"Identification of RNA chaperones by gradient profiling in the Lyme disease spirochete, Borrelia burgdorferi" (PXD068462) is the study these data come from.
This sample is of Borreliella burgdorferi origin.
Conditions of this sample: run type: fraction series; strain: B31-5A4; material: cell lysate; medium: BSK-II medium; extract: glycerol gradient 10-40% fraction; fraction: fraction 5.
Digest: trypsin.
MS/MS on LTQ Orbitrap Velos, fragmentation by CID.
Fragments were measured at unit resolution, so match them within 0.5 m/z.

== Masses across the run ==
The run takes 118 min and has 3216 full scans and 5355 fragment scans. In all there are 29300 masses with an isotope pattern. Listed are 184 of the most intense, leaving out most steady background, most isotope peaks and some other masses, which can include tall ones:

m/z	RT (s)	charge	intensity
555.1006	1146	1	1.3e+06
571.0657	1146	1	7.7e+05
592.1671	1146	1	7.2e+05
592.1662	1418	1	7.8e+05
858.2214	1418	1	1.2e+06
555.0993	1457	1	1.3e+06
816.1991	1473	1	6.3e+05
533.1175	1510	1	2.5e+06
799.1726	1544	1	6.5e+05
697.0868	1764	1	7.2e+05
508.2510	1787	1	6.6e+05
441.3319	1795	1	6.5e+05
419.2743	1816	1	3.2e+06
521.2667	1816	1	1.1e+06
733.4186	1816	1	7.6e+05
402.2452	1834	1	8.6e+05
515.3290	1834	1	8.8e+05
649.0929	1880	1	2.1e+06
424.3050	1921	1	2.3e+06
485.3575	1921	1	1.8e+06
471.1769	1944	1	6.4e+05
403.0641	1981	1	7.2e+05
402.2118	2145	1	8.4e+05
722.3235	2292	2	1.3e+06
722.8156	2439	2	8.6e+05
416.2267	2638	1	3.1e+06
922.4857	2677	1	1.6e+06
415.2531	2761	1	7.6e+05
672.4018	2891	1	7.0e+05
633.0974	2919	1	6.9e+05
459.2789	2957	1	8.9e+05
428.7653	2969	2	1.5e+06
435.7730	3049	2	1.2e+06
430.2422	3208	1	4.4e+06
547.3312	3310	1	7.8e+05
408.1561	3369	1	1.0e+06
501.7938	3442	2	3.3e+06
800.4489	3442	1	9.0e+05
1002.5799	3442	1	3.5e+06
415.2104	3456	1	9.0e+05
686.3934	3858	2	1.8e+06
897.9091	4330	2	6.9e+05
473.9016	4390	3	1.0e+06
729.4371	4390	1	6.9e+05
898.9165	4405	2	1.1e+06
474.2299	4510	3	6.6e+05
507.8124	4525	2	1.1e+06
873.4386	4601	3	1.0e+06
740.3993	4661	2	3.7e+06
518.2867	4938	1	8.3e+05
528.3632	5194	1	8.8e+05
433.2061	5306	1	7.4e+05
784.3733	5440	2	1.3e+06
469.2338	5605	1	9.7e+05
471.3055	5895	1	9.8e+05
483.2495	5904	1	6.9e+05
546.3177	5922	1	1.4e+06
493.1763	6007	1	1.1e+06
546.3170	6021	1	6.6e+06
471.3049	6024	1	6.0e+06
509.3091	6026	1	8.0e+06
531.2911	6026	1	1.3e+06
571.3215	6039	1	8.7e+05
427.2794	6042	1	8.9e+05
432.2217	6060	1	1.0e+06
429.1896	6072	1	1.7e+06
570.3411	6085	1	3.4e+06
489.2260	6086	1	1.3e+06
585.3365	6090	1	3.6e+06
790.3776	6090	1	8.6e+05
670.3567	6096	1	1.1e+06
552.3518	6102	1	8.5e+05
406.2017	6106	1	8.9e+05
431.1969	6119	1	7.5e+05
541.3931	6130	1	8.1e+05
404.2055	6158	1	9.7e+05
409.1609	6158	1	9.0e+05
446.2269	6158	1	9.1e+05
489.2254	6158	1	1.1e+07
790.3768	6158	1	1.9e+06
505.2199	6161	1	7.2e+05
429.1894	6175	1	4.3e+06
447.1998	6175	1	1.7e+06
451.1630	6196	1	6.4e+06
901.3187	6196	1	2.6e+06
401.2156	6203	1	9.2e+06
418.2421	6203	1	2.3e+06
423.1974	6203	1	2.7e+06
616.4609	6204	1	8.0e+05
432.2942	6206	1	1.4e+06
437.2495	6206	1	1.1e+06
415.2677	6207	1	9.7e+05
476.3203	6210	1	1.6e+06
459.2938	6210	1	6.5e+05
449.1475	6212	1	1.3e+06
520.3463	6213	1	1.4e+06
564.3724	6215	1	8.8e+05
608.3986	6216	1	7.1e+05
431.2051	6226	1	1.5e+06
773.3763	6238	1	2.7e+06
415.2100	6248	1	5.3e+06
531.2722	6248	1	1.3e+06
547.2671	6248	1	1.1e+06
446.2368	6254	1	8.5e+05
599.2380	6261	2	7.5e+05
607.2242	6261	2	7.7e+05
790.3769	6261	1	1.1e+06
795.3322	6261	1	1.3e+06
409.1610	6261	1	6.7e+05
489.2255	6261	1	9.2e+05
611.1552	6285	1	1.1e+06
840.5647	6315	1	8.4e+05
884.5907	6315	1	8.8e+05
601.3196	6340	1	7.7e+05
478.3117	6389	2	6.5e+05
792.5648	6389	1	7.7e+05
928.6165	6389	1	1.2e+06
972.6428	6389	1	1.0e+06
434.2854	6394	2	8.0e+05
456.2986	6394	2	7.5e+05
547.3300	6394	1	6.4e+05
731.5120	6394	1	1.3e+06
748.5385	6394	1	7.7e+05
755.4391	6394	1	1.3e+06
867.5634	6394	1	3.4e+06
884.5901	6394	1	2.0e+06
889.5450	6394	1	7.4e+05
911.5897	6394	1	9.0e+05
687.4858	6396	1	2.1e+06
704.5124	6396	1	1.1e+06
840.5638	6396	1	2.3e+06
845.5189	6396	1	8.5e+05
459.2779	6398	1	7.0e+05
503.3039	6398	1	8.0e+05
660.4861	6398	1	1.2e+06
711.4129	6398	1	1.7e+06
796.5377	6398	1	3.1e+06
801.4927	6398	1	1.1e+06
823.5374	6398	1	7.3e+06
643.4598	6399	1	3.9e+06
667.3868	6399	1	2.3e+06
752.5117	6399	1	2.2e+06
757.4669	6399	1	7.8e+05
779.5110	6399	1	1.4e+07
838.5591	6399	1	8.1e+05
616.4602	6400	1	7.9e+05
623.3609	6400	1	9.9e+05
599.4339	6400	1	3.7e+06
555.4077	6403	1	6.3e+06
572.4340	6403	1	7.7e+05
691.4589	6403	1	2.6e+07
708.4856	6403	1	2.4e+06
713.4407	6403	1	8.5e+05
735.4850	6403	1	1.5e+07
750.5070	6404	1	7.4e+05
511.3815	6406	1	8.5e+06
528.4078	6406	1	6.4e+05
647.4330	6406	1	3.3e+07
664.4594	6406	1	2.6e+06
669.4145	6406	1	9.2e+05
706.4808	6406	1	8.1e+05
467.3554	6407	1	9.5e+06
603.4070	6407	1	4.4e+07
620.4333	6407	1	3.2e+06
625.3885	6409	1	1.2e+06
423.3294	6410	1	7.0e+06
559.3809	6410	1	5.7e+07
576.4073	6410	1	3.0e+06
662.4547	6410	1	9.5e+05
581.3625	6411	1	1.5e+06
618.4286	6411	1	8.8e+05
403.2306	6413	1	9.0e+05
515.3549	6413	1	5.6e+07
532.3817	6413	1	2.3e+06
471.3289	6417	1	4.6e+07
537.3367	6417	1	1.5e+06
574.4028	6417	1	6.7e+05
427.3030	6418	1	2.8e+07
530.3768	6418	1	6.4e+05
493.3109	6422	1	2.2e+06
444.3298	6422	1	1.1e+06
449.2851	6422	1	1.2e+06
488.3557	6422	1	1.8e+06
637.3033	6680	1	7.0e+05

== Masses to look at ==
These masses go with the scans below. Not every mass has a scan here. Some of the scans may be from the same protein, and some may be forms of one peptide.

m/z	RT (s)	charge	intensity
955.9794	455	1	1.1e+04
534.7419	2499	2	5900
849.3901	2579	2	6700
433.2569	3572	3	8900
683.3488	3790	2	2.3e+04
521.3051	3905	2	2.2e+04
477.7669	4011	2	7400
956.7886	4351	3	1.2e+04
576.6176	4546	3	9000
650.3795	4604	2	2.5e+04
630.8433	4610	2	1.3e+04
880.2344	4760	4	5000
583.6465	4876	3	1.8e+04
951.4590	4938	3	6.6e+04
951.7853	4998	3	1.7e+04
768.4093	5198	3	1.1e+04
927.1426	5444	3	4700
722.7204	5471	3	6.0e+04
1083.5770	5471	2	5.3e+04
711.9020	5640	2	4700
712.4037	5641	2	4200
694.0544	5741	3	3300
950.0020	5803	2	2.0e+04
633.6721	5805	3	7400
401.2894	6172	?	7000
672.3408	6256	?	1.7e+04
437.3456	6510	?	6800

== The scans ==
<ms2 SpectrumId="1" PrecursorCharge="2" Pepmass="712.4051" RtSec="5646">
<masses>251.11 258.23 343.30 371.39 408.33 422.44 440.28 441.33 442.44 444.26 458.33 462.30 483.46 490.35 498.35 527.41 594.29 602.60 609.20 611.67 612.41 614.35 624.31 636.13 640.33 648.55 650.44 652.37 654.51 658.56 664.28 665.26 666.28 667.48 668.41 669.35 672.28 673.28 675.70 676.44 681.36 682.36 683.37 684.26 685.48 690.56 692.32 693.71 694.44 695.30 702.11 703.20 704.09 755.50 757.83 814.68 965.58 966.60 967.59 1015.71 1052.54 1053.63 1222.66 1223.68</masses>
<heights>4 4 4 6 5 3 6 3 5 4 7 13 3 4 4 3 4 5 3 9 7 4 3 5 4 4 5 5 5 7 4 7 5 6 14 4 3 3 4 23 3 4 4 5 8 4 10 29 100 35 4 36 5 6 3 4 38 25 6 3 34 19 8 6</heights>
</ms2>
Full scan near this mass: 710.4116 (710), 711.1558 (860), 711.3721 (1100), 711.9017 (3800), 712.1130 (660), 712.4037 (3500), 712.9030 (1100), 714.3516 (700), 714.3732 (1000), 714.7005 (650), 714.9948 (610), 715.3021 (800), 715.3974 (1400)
Fragment assignments: 408.33 is y4; 684.26 is y6; 755.50 is y7; 965.58 is y9; 1052.54 is y10; 1222.66 is y12; 611.67 is y12++; 258.23 is b3; 371.39 is b4; 458.33 is b5; 668.41 is b7; 1015.71 is b10; 440.28 is b5-H2O; 650.44 is b7-H2O; 343.30 is a4; 703.20 is precursor-H2O++; 669.35 is b7 isotope; 966.60 is y9 isotope; 1053.63 is y10 isotope; 1223.68 is y12 isotope
Call: SLGLSPLAYIGGFK picked at isotope +1
Assignment confidence: 99%

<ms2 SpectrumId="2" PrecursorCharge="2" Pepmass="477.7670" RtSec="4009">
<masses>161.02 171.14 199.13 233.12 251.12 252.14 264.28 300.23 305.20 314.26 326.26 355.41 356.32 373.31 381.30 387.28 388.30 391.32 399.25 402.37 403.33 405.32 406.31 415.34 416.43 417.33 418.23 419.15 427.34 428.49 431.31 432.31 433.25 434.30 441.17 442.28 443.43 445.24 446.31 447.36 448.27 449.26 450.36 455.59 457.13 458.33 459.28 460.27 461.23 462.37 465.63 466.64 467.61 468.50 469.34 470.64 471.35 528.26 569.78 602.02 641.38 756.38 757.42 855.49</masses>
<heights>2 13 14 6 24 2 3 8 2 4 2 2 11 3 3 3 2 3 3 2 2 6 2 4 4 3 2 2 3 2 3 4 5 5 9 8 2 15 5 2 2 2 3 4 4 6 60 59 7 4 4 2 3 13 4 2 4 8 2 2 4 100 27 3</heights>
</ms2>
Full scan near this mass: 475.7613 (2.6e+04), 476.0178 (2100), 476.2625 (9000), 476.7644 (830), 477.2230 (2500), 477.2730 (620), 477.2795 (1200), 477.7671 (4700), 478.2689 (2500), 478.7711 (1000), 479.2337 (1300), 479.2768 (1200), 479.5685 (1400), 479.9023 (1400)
Fragment assignments: 381.30 is y3; 528.26 is y4; 641.38 is y5; 756.38 is y6; 855.49 is y7; 199.13 is b2; 314.26 is b3; 427.34 is b4; 171.14 is a2; 399.25 is a4; 468.50 is precursor-H2O++; 757.42 is y6 isotope
Call: VVDLFYAK
Assignment confidence: 95%

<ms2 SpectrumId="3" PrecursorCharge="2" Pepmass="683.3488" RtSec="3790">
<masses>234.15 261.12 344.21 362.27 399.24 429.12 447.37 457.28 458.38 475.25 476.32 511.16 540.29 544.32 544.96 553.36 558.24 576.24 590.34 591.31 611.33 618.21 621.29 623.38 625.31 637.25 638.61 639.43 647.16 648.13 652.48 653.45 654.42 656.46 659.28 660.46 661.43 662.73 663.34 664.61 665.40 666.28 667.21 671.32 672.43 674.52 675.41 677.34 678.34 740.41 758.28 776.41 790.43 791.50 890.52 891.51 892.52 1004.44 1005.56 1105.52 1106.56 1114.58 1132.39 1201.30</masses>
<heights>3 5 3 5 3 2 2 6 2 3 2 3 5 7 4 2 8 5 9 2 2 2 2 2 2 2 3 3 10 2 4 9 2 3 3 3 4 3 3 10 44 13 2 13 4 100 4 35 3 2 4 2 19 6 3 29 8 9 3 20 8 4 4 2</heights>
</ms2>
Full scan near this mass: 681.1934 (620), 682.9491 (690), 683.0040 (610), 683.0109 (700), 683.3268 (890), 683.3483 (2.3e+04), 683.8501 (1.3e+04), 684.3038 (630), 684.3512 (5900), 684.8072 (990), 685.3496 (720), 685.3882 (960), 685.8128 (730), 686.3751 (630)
Fragment assignments: 234.15 is y2; 476.32 is y4; 590.34 is y5; 677.34 is y6; 790.43 is y7; 891.51 is y8; 1004.44 is y9; 1105.52 is y10; 553.36 is y10++; 261.12 is b2; 362.27 is b3; 475.25 is b4; 576.24 is b5; 776.41 is b7; 890.52 is b8; 659.28 is y6-H2O; 344.21 is b3-H2O; 457.28 is b4-H2O; 558.24 is b5-H2O; 671.32 is b6-H2O; 758.28 is b7-H2O; 1114.58 is b10-H2O; 674.52 is precursor-H2O++; 458.38 is b4-H2O isotope; 591.31 is y5 isotope; 672.43 is b6-H2O isotope; 678.34 is y6 isotope; 791.50 is y7 isotope; 892.52 is y8 isotope; 1005.56 is y9 isotope; 1106.56 is y10 isotope
Call: METLTISNELSK
Assignment confidence: 99%

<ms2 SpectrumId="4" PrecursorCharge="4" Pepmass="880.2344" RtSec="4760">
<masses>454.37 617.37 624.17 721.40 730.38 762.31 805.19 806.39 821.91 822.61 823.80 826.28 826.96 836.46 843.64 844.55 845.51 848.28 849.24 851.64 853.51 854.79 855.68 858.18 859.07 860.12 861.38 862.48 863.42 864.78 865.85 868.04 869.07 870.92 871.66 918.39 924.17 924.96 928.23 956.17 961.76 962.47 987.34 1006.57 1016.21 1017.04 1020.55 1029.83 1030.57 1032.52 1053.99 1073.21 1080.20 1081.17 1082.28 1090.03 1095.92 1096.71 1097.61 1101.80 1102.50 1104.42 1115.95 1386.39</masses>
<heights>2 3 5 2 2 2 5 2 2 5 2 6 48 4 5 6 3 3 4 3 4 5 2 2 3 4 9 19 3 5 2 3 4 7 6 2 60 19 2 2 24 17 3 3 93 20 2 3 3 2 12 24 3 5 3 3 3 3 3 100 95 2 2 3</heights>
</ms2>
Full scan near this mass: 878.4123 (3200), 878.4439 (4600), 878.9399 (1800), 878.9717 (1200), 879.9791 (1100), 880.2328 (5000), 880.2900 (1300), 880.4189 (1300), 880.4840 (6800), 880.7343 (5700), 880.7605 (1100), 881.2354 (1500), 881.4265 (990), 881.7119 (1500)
Fragment assignments: nothing assigned
Call: no reliable match

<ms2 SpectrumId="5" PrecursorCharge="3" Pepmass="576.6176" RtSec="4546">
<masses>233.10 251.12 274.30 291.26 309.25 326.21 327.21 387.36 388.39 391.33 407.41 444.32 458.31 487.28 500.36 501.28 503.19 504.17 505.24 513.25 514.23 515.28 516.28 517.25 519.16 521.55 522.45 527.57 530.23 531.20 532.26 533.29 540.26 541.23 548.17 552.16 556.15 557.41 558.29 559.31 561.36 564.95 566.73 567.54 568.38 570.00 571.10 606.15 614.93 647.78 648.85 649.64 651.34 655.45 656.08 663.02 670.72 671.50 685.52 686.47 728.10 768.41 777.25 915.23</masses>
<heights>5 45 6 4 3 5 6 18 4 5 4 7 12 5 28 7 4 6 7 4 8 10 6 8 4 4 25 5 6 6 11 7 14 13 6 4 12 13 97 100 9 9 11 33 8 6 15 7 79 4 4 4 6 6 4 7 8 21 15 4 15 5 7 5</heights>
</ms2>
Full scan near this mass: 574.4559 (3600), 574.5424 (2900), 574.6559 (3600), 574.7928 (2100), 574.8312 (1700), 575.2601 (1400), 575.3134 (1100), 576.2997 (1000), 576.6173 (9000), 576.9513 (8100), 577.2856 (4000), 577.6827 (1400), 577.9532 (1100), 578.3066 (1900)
Fragment assignments: nothing assigned
Call: no confident match

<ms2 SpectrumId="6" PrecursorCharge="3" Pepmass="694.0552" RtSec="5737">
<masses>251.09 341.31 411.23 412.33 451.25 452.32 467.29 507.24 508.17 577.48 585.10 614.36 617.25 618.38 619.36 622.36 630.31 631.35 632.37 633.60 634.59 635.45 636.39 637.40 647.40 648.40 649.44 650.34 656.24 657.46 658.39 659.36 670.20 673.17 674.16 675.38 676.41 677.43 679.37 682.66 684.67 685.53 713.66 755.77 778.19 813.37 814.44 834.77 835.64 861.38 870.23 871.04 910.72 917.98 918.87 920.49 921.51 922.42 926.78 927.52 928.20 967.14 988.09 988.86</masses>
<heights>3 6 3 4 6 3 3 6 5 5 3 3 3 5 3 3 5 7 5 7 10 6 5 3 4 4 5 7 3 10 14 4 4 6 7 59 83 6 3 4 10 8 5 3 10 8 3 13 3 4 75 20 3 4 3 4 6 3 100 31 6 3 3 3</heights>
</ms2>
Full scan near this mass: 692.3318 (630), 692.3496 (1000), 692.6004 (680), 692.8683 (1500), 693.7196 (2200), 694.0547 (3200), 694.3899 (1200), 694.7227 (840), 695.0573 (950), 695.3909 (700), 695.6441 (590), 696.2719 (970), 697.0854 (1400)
Fragment assignments: 927.52 is y7; 778.19 is y13++; 834.77 is y14++; 870.23 is y15++; 926.78 is y16++; 341.31 is b3; 412.33 is b4
Call: NLIALESAVNKLN[+0.9840]EFYIK
Assignment confidence: 70%
Lower-ranked matches: NLIALESAVNKLNEFYIK picked at isotope +1 (prob. 20%)

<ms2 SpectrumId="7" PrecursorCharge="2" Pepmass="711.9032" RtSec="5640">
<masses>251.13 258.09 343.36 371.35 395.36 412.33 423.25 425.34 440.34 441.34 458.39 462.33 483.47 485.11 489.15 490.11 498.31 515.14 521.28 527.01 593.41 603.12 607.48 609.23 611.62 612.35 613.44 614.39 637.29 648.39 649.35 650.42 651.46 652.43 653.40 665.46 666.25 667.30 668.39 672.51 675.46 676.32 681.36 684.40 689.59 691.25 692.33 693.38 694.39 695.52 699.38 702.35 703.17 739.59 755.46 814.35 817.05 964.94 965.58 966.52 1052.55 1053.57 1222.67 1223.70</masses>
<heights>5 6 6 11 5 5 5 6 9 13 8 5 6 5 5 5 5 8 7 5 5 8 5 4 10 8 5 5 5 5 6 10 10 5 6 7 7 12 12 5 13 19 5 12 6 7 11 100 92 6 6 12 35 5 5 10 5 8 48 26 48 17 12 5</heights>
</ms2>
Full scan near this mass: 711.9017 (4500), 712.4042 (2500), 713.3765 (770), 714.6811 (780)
Fragment assignments: 521.28 is y5; 684.40 is y6; 755.46 is y7; 965.58 is y9; 483.47 is y9++; 1052.55 is y10; 527.01 is y10++; 1222.67 is y12; 258.09 is b3; 371.35 is b4; 458.39 is b5; 739.59 is b8; 667.30 is y6-NH3; 440.34 is b5-H2O; 650.42 is b7-H2O; 343.36 is a4; 703.17 is precursor-H2O++; 966.52 is y9 isotope; 1053.57 is y10 isotope; 1223.70 is y12 isotope
Call: SLGLSPLAYIGGFK
Assignment confidence: 99%

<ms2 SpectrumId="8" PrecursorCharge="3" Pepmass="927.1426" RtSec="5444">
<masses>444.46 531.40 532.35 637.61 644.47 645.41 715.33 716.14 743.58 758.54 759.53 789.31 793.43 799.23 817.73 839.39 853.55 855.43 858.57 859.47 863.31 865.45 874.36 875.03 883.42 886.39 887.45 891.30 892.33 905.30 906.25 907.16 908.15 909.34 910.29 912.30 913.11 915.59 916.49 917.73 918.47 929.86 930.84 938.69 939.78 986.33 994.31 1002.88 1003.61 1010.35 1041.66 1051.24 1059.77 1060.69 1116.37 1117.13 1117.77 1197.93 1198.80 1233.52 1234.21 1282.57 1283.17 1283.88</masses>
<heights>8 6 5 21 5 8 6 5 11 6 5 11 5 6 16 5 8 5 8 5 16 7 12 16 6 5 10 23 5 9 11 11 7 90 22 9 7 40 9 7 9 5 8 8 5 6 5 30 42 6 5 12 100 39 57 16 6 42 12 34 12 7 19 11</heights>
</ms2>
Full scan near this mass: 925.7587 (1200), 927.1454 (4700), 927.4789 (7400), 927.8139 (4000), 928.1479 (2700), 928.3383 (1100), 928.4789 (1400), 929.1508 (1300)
Fragment assignments: 444.46 is y4; 743.58 is y7; 858.57 is y8; 637.61 is y12++; 715.33 is y14++; 789.31 is y15++; 817.73 is y16++; 874.36 is y17++; 938.69 is y18++; 1002.88 is y19++; 1059.77 is y20++; 1116.37 is y21++; 1197.93 is y22++; 1233.52 is y23++; 1283.17 is y24++; 531.40 is b5-H2O; 644.47 is b6-H2O; 645.41 is b6-NH3; 886.39 is b8-H2O; 887.45 is b8-NH3; 859.47 is y8 isotope
Call: QSVAYILEQNGFGVSEAKDGLEGVLR
Assignment confidence: 99%

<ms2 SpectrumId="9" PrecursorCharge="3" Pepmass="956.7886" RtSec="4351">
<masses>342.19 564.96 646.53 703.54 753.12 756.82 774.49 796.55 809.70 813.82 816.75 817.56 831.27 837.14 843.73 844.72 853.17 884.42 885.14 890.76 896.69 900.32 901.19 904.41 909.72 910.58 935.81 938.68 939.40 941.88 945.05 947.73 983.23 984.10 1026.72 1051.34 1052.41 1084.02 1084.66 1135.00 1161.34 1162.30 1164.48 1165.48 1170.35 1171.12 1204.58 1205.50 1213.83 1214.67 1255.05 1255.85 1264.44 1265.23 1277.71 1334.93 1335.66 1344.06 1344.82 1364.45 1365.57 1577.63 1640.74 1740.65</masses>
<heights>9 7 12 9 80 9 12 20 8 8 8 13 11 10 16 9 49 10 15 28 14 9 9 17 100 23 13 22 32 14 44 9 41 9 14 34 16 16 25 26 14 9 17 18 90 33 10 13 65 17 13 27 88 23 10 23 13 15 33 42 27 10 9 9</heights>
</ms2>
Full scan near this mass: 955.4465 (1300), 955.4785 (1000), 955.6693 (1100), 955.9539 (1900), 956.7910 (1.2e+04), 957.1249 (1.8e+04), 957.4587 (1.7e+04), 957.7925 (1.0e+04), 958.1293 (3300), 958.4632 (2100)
Fragment assignments: 342.19 is y2; 904.41 is y8; 1051.34 is y9; 1164.48 is y10; 1364.45 is y12; 1577.63 is y14; 1740.65 is y15; 1334.93 is y24++; 817.56 is b8; 564.96 is b11++; 646.53 is b12++; 703.54 is b13++; 753.12 is b14++; 796.55 is b15++; 853.17 is b16++; 909.72 is b17++; 983.23 is b18++; 1026.72 is b19++; 1084.02 is b20++; 1135.00 is b21++; 756.82 is b21+++; 1170.35 is b22++; 1213.83 is b23++; 809.70 is b23+++; 1264.44 is b24++; 1344.06 is b25++; 1052.41 is y9 isotope; 1365.57 is y12 isotope
Call: TVDKSTGKPTLYNVSLIM[+15.9949]SDTASTC[+57.0215]Y
Assignment confidence: 99%

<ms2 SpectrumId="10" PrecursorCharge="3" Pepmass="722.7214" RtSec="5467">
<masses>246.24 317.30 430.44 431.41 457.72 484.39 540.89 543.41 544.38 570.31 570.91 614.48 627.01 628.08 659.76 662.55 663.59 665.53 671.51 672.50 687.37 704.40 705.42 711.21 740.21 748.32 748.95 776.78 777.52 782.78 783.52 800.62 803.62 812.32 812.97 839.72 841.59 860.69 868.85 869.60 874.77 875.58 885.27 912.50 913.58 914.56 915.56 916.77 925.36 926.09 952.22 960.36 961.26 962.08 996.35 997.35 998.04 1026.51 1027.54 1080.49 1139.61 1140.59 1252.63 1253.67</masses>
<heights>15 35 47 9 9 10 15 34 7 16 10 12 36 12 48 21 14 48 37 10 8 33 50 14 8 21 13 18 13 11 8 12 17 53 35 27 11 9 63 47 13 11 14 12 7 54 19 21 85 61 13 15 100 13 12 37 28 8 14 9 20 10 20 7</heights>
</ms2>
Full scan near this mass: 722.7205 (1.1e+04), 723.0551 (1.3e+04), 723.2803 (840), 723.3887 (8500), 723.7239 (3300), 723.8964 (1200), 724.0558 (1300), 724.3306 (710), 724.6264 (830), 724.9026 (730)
Fragment assignments: 246.24 is y2; 317.30 is y3; 430.44 is y4; 543.41 is y5; 614.48 is y6; 671.51 is y7; 800.62 is y8; 914.56 is y9; 1027.54 is y10; 885.27 is y18++; 912.50 is b11; 1026.51 is b12; 1139.61 is b13; 570.31 is b13++; 1252.63 is b14; 627.01 is b14++; 748.32 is b16++; 812.32 is b18++; 868.85 is b19++; 925.36 is b20++; 961.26 is b21++; 783.52 is y8-NH3; 803.62 is b18-H2O++; 916.77 is b20-H2O++; 952.22 is b21-H2O++; 841.59 is y17++ or b10; 431.41 is y4 isotope; 544.38 is y5 isotope; 672.50 is y7 isotope; 913.58 is b11 isotope; 915.56 is y9 isotope; 1140.59 is b13 isotope; 1253.67 is b14 isotope
Call: ATPGASGADLANLINEGALIAAR
Assignment confidence: 99%

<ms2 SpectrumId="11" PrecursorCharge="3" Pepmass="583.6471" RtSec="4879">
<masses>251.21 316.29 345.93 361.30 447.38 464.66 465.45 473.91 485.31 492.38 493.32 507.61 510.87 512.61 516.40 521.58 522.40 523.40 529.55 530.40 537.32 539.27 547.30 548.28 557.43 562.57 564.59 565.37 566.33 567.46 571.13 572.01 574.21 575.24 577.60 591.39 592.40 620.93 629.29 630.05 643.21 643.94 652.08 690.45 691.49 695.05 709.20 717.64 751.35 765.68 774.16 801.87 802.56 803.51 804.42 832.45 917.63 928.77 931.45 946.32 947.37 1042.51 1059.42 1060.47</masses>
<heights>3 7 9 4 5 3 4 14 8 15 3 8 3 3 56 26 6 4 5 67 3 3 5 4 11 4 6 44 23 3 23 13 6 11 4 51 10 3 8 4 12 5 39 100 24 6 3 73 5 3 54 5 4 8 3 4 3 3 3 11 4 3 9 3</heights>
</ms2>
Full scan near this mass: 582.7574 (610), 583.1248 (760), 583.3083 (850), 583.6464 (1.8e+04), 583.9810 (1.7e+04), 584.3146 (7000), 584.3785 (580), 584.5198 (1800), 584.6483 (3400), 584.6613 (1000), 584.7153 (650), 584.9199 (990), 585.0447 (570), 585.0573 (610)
Fragment assignments: nothing assigned
Call: unknown

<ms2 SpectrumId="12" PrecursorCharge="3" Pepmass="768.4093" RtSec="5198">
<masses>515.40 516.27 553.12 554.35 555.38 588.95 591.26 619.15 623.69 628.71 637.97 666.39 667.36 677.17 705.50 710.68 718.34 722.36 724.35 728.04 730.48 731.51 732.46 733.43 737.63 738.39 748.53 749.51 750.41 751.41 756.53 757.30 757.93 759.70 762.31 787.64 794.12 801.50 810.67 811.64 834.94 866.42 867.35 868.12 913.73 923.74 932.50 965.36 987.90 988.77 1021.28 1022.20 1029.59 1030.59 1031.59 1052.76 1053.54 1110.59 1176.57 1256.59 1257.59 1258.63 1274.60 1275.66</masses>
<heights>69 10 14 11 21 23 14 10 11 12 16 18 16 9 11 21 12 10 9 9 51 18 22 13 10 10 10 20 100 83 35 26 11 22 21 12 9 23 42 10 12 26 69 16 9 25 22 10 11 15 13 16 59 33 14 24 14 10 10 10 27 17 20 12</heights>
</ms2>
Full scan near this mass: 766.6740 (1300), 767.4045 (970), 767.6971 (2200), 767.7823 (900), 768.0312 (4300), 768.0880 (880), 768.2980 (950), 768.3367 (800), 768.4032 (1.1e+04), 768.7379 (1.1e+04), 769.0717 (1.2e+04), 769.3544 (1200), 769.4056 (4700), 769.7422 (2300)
Fragment assignments: 730.48 is y6; 801.50 is y7; 932.50 is y8; 1029.59 is y9; 515.40 is y9++; 1176.57 is y10; 588.95 is y10++; 710.68 is y12++; 810.67 is y14++; 867.35 is y15++; 923.74 is y16++; 1052.76 is y18++; 1274.60 is b11; 787.64 is b14++; 666.39 is b6-H2O; 866.42 is b8-H2O; 1256.59 is b11-H2O; 731.51 is y6 isotope; 1275.66 is b11 isotope
Call: QAEEIIAEKDFPMAPLYIPK
Assignment confidence: 90%

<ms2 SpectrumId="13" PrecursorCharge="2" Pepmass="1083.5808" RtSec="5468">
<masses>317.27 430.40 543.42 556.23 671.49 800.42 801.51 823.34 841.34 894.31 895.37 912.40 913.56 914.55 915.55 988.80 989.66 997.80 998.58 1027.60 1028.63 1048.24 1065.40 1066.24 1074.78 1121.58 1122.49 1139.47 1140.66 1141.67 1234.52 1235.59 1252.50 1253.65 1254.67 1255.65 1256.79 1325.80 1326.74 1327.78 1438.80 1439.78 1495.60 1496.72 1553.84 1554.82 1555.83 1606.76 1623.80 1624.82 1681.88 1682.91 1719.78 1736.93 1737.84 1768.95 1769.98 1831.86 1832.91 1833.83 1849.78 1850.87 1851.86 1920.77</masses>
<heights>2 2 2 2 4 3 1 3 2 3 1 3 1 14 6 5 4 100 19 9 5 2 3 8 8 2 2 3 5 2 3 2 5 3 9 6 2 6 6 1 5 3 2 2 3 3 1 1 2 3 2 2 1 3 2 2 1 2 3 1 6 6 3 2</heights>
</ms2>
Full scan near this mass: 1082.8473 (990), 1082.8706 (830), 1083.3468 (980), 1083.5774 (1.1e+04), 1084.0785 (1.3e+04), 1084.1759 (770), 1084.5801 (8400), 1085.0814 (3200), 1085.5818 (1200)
Same neutral mass as scan 10, at another charge and at about the same time. The peaks in common include scan 10's b13, b14, y3, y5, y7, y8, y9 and y10.
Fragment assignments: 317.27 is y3; 543.42 is y5; 671.49 is y7; 800.42 is y8; 914.55 is y9; 1027.60 is y10; 1140.66 is y11; 1254.67 is y12; 1325.80 is y13; 1438.80 is y14; 1553.84 is y15; 1624.82 is y16; 1768.95 is y18; 997.80 is y21++; 912.40 is b11; 1139.47 is b13; 1252.50 is b14; 1623.80 is b18; 1736.93 is b19; 1849.78 is b20; 823.34 is b10-H2O; 894.31 is b11-H2O; 1121.58 is b13-H2O; 1234.52 is b14-H2O; 1832.91 is b20-NH3; 1074.78 is precursor-H2O++; 801.51 is y8 isotope; 895.37 is b11-H2O isotope; 913.56 is b11 isotope; 915.55 is y9 isotope; 1028.63 is y10 isotope; 1141.67 is y11 isotope; 1253.65 is b14 isotope; 1255.65 is y12 isotope; 1326.74 is y13 isotope; 1439.78 is y14 isotope; 1554.82 is y15 isotope; 1737.84 is b19 isotope; 1769.98 is y18 isotope; 1833.83 is b20-NH3 isotope; 1850.87 is b20 isotope
Call: ATPGASGADLANLINEGALIAAR
Assignment confidence: 99%

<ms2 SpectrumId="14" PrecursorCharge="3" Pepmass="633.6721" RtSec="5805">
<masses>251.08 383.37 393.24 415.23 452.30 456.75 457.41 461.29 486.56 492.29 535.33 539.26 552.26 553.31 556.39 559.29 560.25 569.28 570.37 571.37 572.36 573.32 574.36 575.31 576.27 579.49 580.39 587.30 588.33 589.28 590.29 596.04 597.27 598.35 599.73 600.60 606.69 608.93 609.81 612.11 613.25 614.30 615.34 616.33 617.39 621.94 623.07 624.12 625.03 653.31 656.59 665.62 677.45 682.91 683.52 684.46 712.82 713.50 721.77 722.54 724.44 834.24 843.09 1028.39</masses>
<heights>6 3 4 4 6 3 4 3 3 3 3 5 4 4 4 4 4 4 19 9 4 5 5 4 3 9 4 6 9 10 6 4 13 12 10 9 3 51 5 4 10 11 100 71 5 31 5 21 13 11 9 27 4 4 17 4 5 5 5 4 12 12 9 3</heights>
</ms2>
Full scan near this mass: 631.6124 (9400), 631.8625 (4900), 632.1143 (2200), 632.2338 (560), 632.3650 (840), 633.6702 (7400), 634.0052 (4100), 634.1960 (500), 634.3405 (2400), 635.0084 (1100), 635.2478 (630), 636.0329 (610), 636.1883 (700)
Fragment assignments: 452.30 is y3; 539.26 is y4; 653.31 is y5; 608.93 is y10++; 665.62 is y11++; 843.09 is y14++; 457.41 is b4; 570.37 is b5; 683.52 is b6; 588.33 is b10++; 624.12 is b11++; 656.59 is y11-H2O++; 579.49 is b10-H2O++; 615.34 is b11-H2O++; 724.44 is y6 or b13++; 571.37 is b5 isotope; 684.46 is b6 isotope
Call: LTEIILPFTFANSYNR
Assignment confidence: 90%
Lower-ranked matches: LTEIIIPFTFANSYNR (prob. 5%)

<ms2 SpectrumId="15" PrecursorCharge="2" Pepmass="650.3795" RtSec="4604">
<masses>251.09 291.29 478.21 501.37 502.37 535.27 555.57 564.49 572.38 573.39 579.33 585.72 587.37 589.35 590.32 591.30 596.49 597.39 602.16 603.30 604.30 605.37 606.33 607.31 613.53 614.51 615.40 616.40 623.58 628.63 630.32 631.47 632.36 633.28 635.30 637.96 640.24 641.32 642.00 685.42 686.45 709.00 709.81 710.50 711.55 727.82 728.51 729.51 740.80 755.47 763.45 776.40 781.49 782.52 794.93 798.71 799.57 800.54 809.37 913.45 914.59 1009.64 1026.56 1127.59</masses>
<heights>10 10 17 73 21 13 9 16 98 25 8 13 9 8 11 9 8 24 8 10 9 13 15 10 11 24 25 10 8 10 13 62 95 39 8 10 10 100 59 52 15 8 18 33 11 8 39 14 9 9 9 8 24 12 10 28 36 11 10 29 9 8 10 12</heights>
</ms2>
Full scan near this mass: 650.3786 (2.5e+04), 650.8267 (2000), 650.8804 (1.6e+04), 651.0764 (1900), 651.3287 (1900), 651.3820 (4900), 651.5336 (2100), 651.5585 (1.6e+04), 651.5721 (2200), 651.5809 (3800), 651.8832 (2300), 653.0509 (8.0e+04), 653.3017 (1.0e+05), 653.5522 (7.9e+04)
Fragment assignments: 291.29 is y3; 501.37 is y5; 572.38 is y6; 685.42 is y7; 798.71 is y8; 913.45 is y9; 1026.56 is y10; 1127.59 is y11; 564.49 is y11++; 615.40 is b6; 728.51 is b7; 799.57 is b8; 1009.64 is b10; 597.39 is b6-H2O; 710.50 is b7-H2O; 781.49 is b8-H2O or y8-NH3; 641.32 is precursor-H2O++; 573.39 is y6 isotope; 616.40 is b6 isotope; 686.45 is y7 isotope; 711.55 is b7-H2O isotope; 729.51 is b7 isotope; 800.54 is b8 isotope; 914.59 is y9 isotope
Call: TATLDLIAPISGK
Assignment confidence: 99%

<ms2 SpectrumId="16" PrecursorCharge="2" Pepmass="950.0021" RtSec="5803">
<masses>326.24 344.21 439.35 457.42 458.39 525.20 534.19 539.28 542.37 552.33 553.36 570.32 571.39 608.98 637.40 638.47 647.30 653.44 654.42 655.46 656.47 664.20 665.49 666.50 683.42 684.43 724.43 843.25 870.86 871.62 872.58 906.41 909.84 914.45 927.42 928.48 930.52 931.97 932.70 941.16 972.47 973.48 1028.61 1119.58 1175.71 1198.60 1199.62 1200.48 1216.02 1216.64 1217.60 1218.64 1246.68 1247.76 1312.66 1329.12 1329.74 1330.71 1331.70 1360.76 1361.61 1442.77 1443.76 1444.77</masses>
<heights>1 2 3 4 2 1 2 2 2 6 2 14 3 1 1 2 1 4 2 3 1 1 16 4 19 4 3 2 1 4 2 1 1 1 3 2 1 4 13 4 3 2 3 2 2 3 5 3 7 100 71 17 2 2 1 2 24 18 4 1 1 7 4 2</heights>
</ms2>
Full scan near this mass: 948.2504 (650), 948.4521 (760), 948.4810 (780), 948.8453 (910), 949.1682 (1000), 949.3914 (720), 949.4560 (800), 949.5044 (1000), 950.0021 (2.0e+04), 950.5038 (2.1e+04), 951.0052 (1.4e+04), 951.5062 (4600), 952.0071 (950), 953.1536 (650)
The same neutral mass as scan 14, in a different charge state and at about the same time. Shared peaks include scan 14's b4, b5, b6, y5 and y14++.
Fragment assignments: 653.44 is y5; 724.43 is y6; 871.62 is y7; 972.47 is y8; 1119.58 is y9; 1216.64 is y10; 1329.74 is y11; 1442.77 is y12; 843.25 is y14++; 457.42 is b4; 570.32 is b5; 683.42 is b6; 927.42 is b8; 1028.61 is b9; 1175.71 is b10; 1246.68 is b11; 1198.60 is y10-H2O; 1199.62 is y10-NH3; 439.35 is b4-H2O; 552.33 is b5-H2O; 542.37 is a5; 655.46 is a6; 665.49 is b6-H2O or y11++; 941.16 is precursor-H2O++; 458.39 is b4 isotope; 553.36 is b5-H2O isotope; 571.39 is b5 isotope; 654.42 is y5 isotope; 684.43 is b6 isotope; 872.58 is y7 isotope; 928.48 is b8 isotope; 973.48 is y8 isotope; 1200.48 is y10-NH3 isotope; 1217.60 is y10 isotope; 1330.71 is y11 isotope; 1443.76 is y12 isotope
Call: LTEIILPFTFANSYNR
Assignment confidence: 90%
Lower-ranked matches: LTEIIIPFTFANSYNR (prob. 5%)

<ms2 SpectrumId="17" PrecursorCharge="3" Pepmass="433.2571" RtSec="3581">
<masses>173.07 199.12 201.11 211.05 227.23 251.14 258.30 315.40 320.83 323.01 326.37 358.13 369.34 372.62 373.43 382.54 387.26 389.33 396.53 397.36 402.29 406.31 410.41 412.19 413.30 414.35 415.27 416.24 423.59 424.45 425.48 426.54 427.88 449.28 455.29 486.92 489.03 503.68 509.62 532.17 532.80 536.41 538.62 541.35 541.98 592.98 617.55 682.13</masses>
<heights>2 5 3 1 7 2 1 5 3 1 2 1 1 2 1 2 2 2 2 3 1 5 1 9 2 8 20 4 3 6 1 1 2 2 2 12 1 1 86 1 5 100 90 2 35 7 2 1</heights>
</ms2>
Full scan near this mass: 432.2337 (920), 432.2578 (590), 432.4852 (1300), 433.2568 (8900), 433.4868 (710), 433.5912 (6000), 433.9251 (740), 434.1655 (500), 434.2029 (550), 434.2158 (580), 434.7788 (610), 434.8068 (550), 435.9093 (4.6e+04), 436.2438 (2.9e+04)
Fragment assignments: 315.40 is y5++; 486.92 is y8++; 536.41 is y9++; 592.98 is y10++; 227.23 is b2; 199.12 is a2
Call: ILVIDDNRAIR
Assignment confidence: 98%

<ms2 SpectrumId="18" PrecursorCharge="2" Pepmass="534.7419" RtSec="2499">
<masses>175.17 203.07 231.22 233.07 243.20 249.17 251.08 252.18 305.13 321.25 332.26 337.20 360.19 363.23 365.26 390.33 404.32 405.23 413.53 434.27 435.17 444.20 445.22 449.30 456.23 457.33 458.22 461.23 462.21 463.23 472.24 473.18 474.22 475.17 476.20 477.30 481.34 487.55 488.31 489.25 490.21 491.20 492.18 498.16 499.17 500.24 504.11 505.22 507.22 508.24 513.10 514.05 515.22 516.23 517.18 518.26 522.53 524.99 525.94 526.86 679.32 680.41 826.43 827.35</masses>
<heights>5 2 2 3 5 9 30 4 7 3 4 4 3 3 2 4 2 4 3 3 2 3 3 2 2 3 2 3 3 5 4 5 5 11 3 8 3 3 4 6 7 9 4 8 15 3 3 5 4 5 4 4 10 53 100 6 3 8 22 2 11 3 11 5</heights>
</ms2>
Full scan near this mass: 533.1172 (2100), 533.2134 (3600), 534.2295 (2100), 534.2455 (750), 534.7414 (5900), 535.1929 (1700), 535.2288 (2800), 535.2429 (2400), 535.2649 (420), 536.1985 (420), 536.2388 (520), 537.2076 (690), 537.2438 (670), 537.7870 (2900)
Fragment assignments: 404.32 is y4; 491.20 is y5; 679.32 is y7; 826.43 is y8; 243.20 is b3; 390.33 is b4; 473.18 is y5-H2O; 525.94 is precursor-H2O++; 492.18 is y5 isotope; 680.41 is y7 isotope; 827.35 is y8 isotope
Call: NGAFGMSAGEK
Assignment confidence: 90%

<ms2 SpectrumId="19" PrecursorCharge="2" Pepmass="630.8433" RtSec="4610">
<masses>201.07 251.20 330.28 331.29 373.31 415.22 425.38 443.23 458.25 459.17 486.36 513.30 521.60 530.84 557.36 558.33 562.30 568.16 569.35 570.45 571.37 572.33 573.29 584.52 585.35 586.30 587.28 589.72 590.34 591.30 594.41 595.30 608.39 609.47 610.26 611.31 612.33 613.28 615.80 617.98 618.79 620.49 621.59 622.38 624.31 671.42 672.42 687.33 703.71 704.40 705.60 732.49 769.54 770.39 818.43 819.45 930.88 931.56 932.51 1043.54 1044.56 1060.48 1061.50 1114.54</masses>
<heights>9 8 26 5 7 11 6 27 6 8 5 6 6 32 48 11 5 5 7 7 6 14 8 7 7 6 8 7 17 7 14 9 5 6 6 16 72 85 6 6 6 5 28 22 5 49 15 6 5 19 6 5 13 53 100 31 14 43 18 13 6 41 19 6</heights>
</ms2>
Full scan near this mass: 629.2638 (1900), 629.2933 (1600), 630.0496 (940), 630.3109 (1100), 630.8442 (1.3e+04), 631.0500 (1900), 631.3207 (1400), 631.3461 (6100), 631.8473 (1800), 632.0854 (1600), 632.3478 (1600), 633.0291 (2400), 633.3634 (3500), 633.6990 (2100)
Fragment assignments: 331.29 is y3; 557.36 is y5; 671.42 is y6; 818.43 is y7; 931.56 is y8; 1060.48 is y9; 530.84 is y9++; 587.28 is y10++; 201.07 is b2; 330.28 is b3; 443.23 is b4; 590.34 is b5; 704.40 is b6; 1043.54 is b9; 1114.54 is b10; 425.38 is b4-H2O; 572.33 is b5-H2O; 687.33 is b6-NH3; 415.22 is a4; 558.33 is y5 isotope; 591.30 is b5 isotope; 672.42 is y6 isotope; 705.60 is b6 isotope; 819.45 is y7 isotope; 932.51 is y8 isotope; 1044.56 is b9 isotope; 1061.50 is y9 isotope
Call: SLELFNPEIAK
Assignment confidence: 99%

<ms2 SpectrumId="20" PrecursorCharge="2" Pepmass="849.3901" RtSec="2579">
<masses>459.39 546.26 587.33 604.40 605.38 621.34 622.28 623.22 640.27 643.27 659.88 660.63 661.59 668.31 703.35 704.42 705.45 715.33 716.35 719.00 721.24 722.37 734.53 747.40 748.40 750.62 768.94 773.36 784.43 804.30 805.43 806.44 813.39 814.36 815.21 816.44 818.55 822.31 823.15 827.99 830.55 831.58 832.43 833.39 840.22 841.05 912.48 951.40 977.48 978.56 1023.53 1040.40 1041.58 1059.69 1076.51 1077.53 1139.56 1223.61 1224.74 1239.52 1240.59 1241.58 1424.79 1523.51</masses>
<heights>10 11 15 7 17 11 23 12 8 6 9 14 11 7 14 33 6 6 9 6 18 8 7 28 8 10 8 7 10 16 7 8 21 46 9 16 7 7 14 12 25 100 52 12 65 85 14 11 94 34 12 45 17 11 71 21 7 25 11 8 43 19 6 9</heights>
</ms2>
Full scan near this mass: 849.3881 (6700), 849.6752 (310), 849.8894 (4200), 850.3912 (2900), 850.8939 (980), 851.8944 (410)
Fragment assignments: 459.39 is y4; 546.26 is y5; 747.40 is y7; 977.48 is y9; 1076.51 is y10; 1223.61 is y11; 622.28 is b6; 721.24 is b7; 951.40 is b9; 1239.52 is b12; 1424.79 is b14; 643.27 is y6-NH3; 605.38 is b6-NH3; 703.35 is b7-H2O; 822.31 is a8; 840.22 is precursor-H2O++; 623.22 is b6 isotope; 722.37 is b7 isotope; 748.40 is y7 isotope; 978.56 is y9 isotope; 1077.53 is y10 isotope; 1224.74 is y11 isotope
Call: SGDTNFVETSNSGQVR
Assignment confidence: 99%

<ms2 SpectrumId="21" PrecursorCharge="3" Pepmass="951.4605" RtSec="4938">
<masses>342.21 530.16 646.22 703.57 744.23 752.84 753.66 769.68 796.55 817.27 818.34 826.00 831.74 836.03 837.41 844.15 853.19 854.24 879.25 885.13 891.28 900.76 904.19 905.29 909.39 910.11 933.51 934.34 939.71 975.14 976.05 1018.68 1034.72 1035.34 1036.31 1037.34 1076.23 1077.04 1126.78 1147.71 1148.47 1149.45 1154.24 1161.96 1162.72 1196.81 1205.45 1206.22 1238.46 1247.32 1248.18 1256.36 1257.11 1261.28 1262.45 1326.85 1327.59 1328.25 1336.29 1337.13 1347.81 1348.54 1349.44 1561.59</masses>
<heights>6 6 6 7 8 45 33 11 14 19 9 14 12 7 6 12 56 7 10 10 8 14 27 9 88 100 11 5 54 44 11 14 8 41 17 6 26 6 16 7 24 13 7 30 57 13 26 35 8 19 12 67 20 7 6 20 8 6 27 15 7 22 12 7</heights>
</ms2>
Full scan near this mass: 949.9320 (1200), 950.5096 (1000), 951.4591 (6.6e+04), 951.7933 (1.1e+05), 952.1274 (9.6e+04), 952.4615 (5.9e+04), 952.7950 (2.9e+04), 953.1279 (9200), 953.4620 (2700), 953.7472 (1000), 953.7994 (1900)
Against scan 9, the neutral mass is about 15.98 Da lighter. Shared peaks include scan 9's b12++, b13++, b14++, b15++, b16++, b17++, y2 and y8. Moved by the same mass, divided by the ion's charge: scan 9's b18++ to 975.14, b19++ to 1018.68, b20++ to 1076.23, b21++ to 1126.78, b24++ to 1256.36.
Fragment assignments: 342.21 is y2; 530.16 is y4; 817.27 is y7; 904.19 is y8; 1035.34 is y9; 1148.47 is y10; 1348.54 is y12; 1561.59 is y14; 1326.85 is y24++; 646.22 is b12++; 703.57 is b13++; 752.84 is b14++; 796.55 is b15++; 853.19 is b16++; 909.39 is b17++; 975.14 is b18++; 1018.68 is b19++; 1076.23 is b20++; 1126.78 is b21++; 1256.36 is b24++; 1336.29 is b25++; 891.28 is b25+++; 844.15 is b16-H2O++; 1247.32 is b24-H2O++; 1161.96 is b22++ or y21++; 1196.81 is b23-H2O++ or y22-NH3++; 1205.45 is b23++ or y22++; 1327.59 is b25-NH3++ or b25-H2O++; 818.34 is y7 isotope; 905.29 is y8 isotope; 1036.31 is y9 isotope; 1149.45 is y10 isotope; 1349.44 is y12 isotope
Call: TVDKSTGKPTLYNVSLIMSDTASTC[+57.0215]Y
Assignment confidence: 99%

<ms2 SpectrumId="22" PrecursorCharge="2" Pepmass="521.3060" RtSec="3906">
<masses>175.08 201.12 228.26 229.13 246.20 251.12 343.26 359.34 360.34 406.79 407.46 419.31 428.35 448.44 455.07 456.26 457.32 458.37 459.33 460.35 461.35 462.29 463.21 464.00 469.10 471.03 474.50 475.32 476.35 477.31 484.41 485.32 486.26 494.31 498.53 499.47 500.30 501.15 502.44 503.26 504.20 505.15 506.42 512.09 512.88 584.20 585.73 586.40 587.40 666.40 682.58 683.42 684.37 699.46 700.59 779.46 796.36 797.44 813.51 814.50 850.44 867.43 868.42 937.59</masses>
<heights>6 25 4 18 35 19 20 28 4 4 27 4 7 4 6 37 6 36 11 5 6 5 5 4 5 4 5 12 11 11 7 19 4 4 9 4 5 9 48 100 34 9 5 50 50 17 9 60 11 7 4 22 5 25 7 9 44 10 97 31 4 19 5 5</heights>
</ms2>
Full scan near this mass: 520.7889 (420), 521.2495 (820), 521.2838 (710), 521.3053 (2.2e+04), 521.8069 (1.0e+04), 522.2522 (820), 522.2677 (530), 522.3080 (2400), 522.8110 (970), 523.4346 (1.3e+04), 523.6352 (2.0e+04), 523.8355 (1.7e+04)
Fragment assignments: 175.08 is y1; 246.20 is y2; 359.34 is y3; 458.37 is y4; 586.40 is y5; 699.46 is y6; 813.51 is y7; 407.46 is y7++; 229.13 is b2; 343.26 is b3; 456.26 is b4; 584.20 is b5; 683.42 is b6; 796.36 is b7; 867.43 is b8; 228.26 is y2-H2O; 666.40 is b6-NH3; 779.46 is b7-NH3; 850.44 is b8-NH3; 201.12 is a2; 428.35 is a4; 512.09 is precursor-H2O++; 360.34 is y3 isotope; 457.32 is b4 isotope; 459.33 is y4 isotope; 587.40 is y5 isotope; 684.37 is b6 isotope; 700.59 is y6 isotope; 797.44 is b7 isotope; 814.50 is y7 isotope; 868.42 is b8 isotope
Call: DINLQVIAR
Assignment confidence: 99%

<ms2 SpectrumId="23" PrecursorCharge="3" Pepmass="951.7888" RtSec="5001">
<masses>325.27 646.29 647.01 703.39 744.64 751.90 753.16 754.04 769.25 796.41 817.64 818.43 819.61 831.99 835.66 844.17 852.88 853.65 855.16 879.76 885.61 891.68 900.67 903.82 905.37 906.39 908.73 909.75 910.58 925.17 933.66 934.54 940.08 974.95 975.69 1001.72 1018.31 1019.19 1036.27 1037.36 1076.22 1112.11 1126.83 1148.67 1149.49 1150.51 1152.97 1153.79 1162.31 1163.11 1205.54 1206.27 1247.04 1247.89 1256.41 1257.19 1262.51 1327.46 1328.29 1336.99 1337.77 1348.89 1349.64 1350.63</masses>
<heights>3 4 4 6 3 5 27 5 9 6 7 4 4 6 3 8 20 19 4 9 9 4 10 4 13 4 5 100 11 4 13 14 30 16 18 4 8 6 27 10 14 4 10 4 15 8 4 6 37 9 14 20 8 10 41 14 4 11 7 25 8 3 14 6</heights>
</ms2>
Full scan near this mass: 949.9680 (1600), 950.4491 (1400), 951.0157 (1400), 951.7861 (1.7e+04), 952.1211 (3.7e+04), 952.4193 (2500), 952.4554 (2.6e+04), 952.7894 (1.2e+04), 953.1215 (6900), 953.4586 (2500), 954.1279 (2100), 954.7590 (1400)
Fragment assignments: nothing assigned
Call: no peptide assigned

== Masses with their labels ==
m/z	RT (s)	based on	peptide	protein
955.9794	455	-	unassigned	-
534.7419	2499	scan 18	NGAFGMSAGEK	p13
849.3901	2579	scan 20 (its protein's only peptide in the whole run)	SGDTNFVETSNSGQVR	flgE (rests on one peptide)
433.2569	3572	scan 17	ILVIDDNRAIR	Chemotaxis response regulator (O51517)
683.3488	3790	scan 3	METLTISNELSK	KTSC domain-containing protein (A0A0H3C1V9)
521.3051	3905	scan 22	DINLQVIAR	ftsH
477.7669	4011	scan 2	VVDLFYAK	rplD
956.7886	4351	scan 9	TVDKSTGKPTLYNVSLIM[+15.9949]SDTASTC[+57.0215]Y	-
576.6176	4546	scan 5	unassigned	-
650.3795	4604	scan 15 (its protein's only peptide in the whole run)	TATLDLIAPISGK	crr (rests on one peptide)
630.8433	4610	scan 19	SLELFNPEIAK	plpB
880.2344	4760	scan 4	unassigned	-
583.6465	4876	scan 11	unassigned	-
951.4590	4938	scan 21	TVDKSTGKPTLYNVSLIMSDTASTC[+57.0215]Y	-
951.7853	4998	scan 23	unassigned	-
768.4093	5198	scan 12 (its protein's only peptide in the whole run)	QAEEIIAEKDFPMAPLYIPK	BPBP-70 (rests on one peptide)
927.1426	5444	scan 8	QSVAYILEQNGFGVSEAKDGLEGVLR	Chemotaxis response regulator (O51517)
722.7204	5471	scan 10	ATPGASGADLANLINEGALIAAR	ftsH
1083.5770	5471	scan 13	ATPGASGADLANLINEGALIAAR	ftsH
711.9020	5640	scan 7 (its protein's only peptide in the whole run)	SLGLSPLAYIGGFK	Acetyl-CoA acetyltransferases subfamily (O51136) (rests on one peptide)
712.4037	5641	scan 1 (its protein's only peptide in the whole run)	SLGLSPLAYIGGFK picked at isotope +1	Acetyl-CoA acetyltransferases subfamily (O51136) (rests on one peptide)
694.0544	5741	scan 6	NLIALESAVNKLN[+0.9840]EFYIK (uncertain)	rplD
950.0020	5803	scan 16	LTEIILPFTFANSYNR	p13
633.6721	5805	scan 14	LTEIILPFTFANSYNR	p13
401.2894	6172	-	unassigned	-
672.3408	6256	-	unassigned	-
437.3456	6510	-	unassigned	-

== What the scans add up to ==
- Scans 2 and 6: 2 peptides of Large ribosomal subunit protein uL4 (rplD, P94268). These scans cover residues 184-209 of its 209 residues.
- Scans 8 and 17: 2 peptides of Chemotaxis response regulator (BB_0570, O51517). These scans cover residues 5-41 of its 124 residues.
- Scans 10, 13 and 22: 2 peptides of ATP-dependent zinc metalloprotease FtsH (ftsH, B7J0N5). These scans cover residues 363-394 of its 639 residues.
- Scans 14, 16 and 18: 2 peptides of Membrane protein P13 (p13, Q7BSC0). These scans cover residues 26-36 and 127-142 of its 179 residues.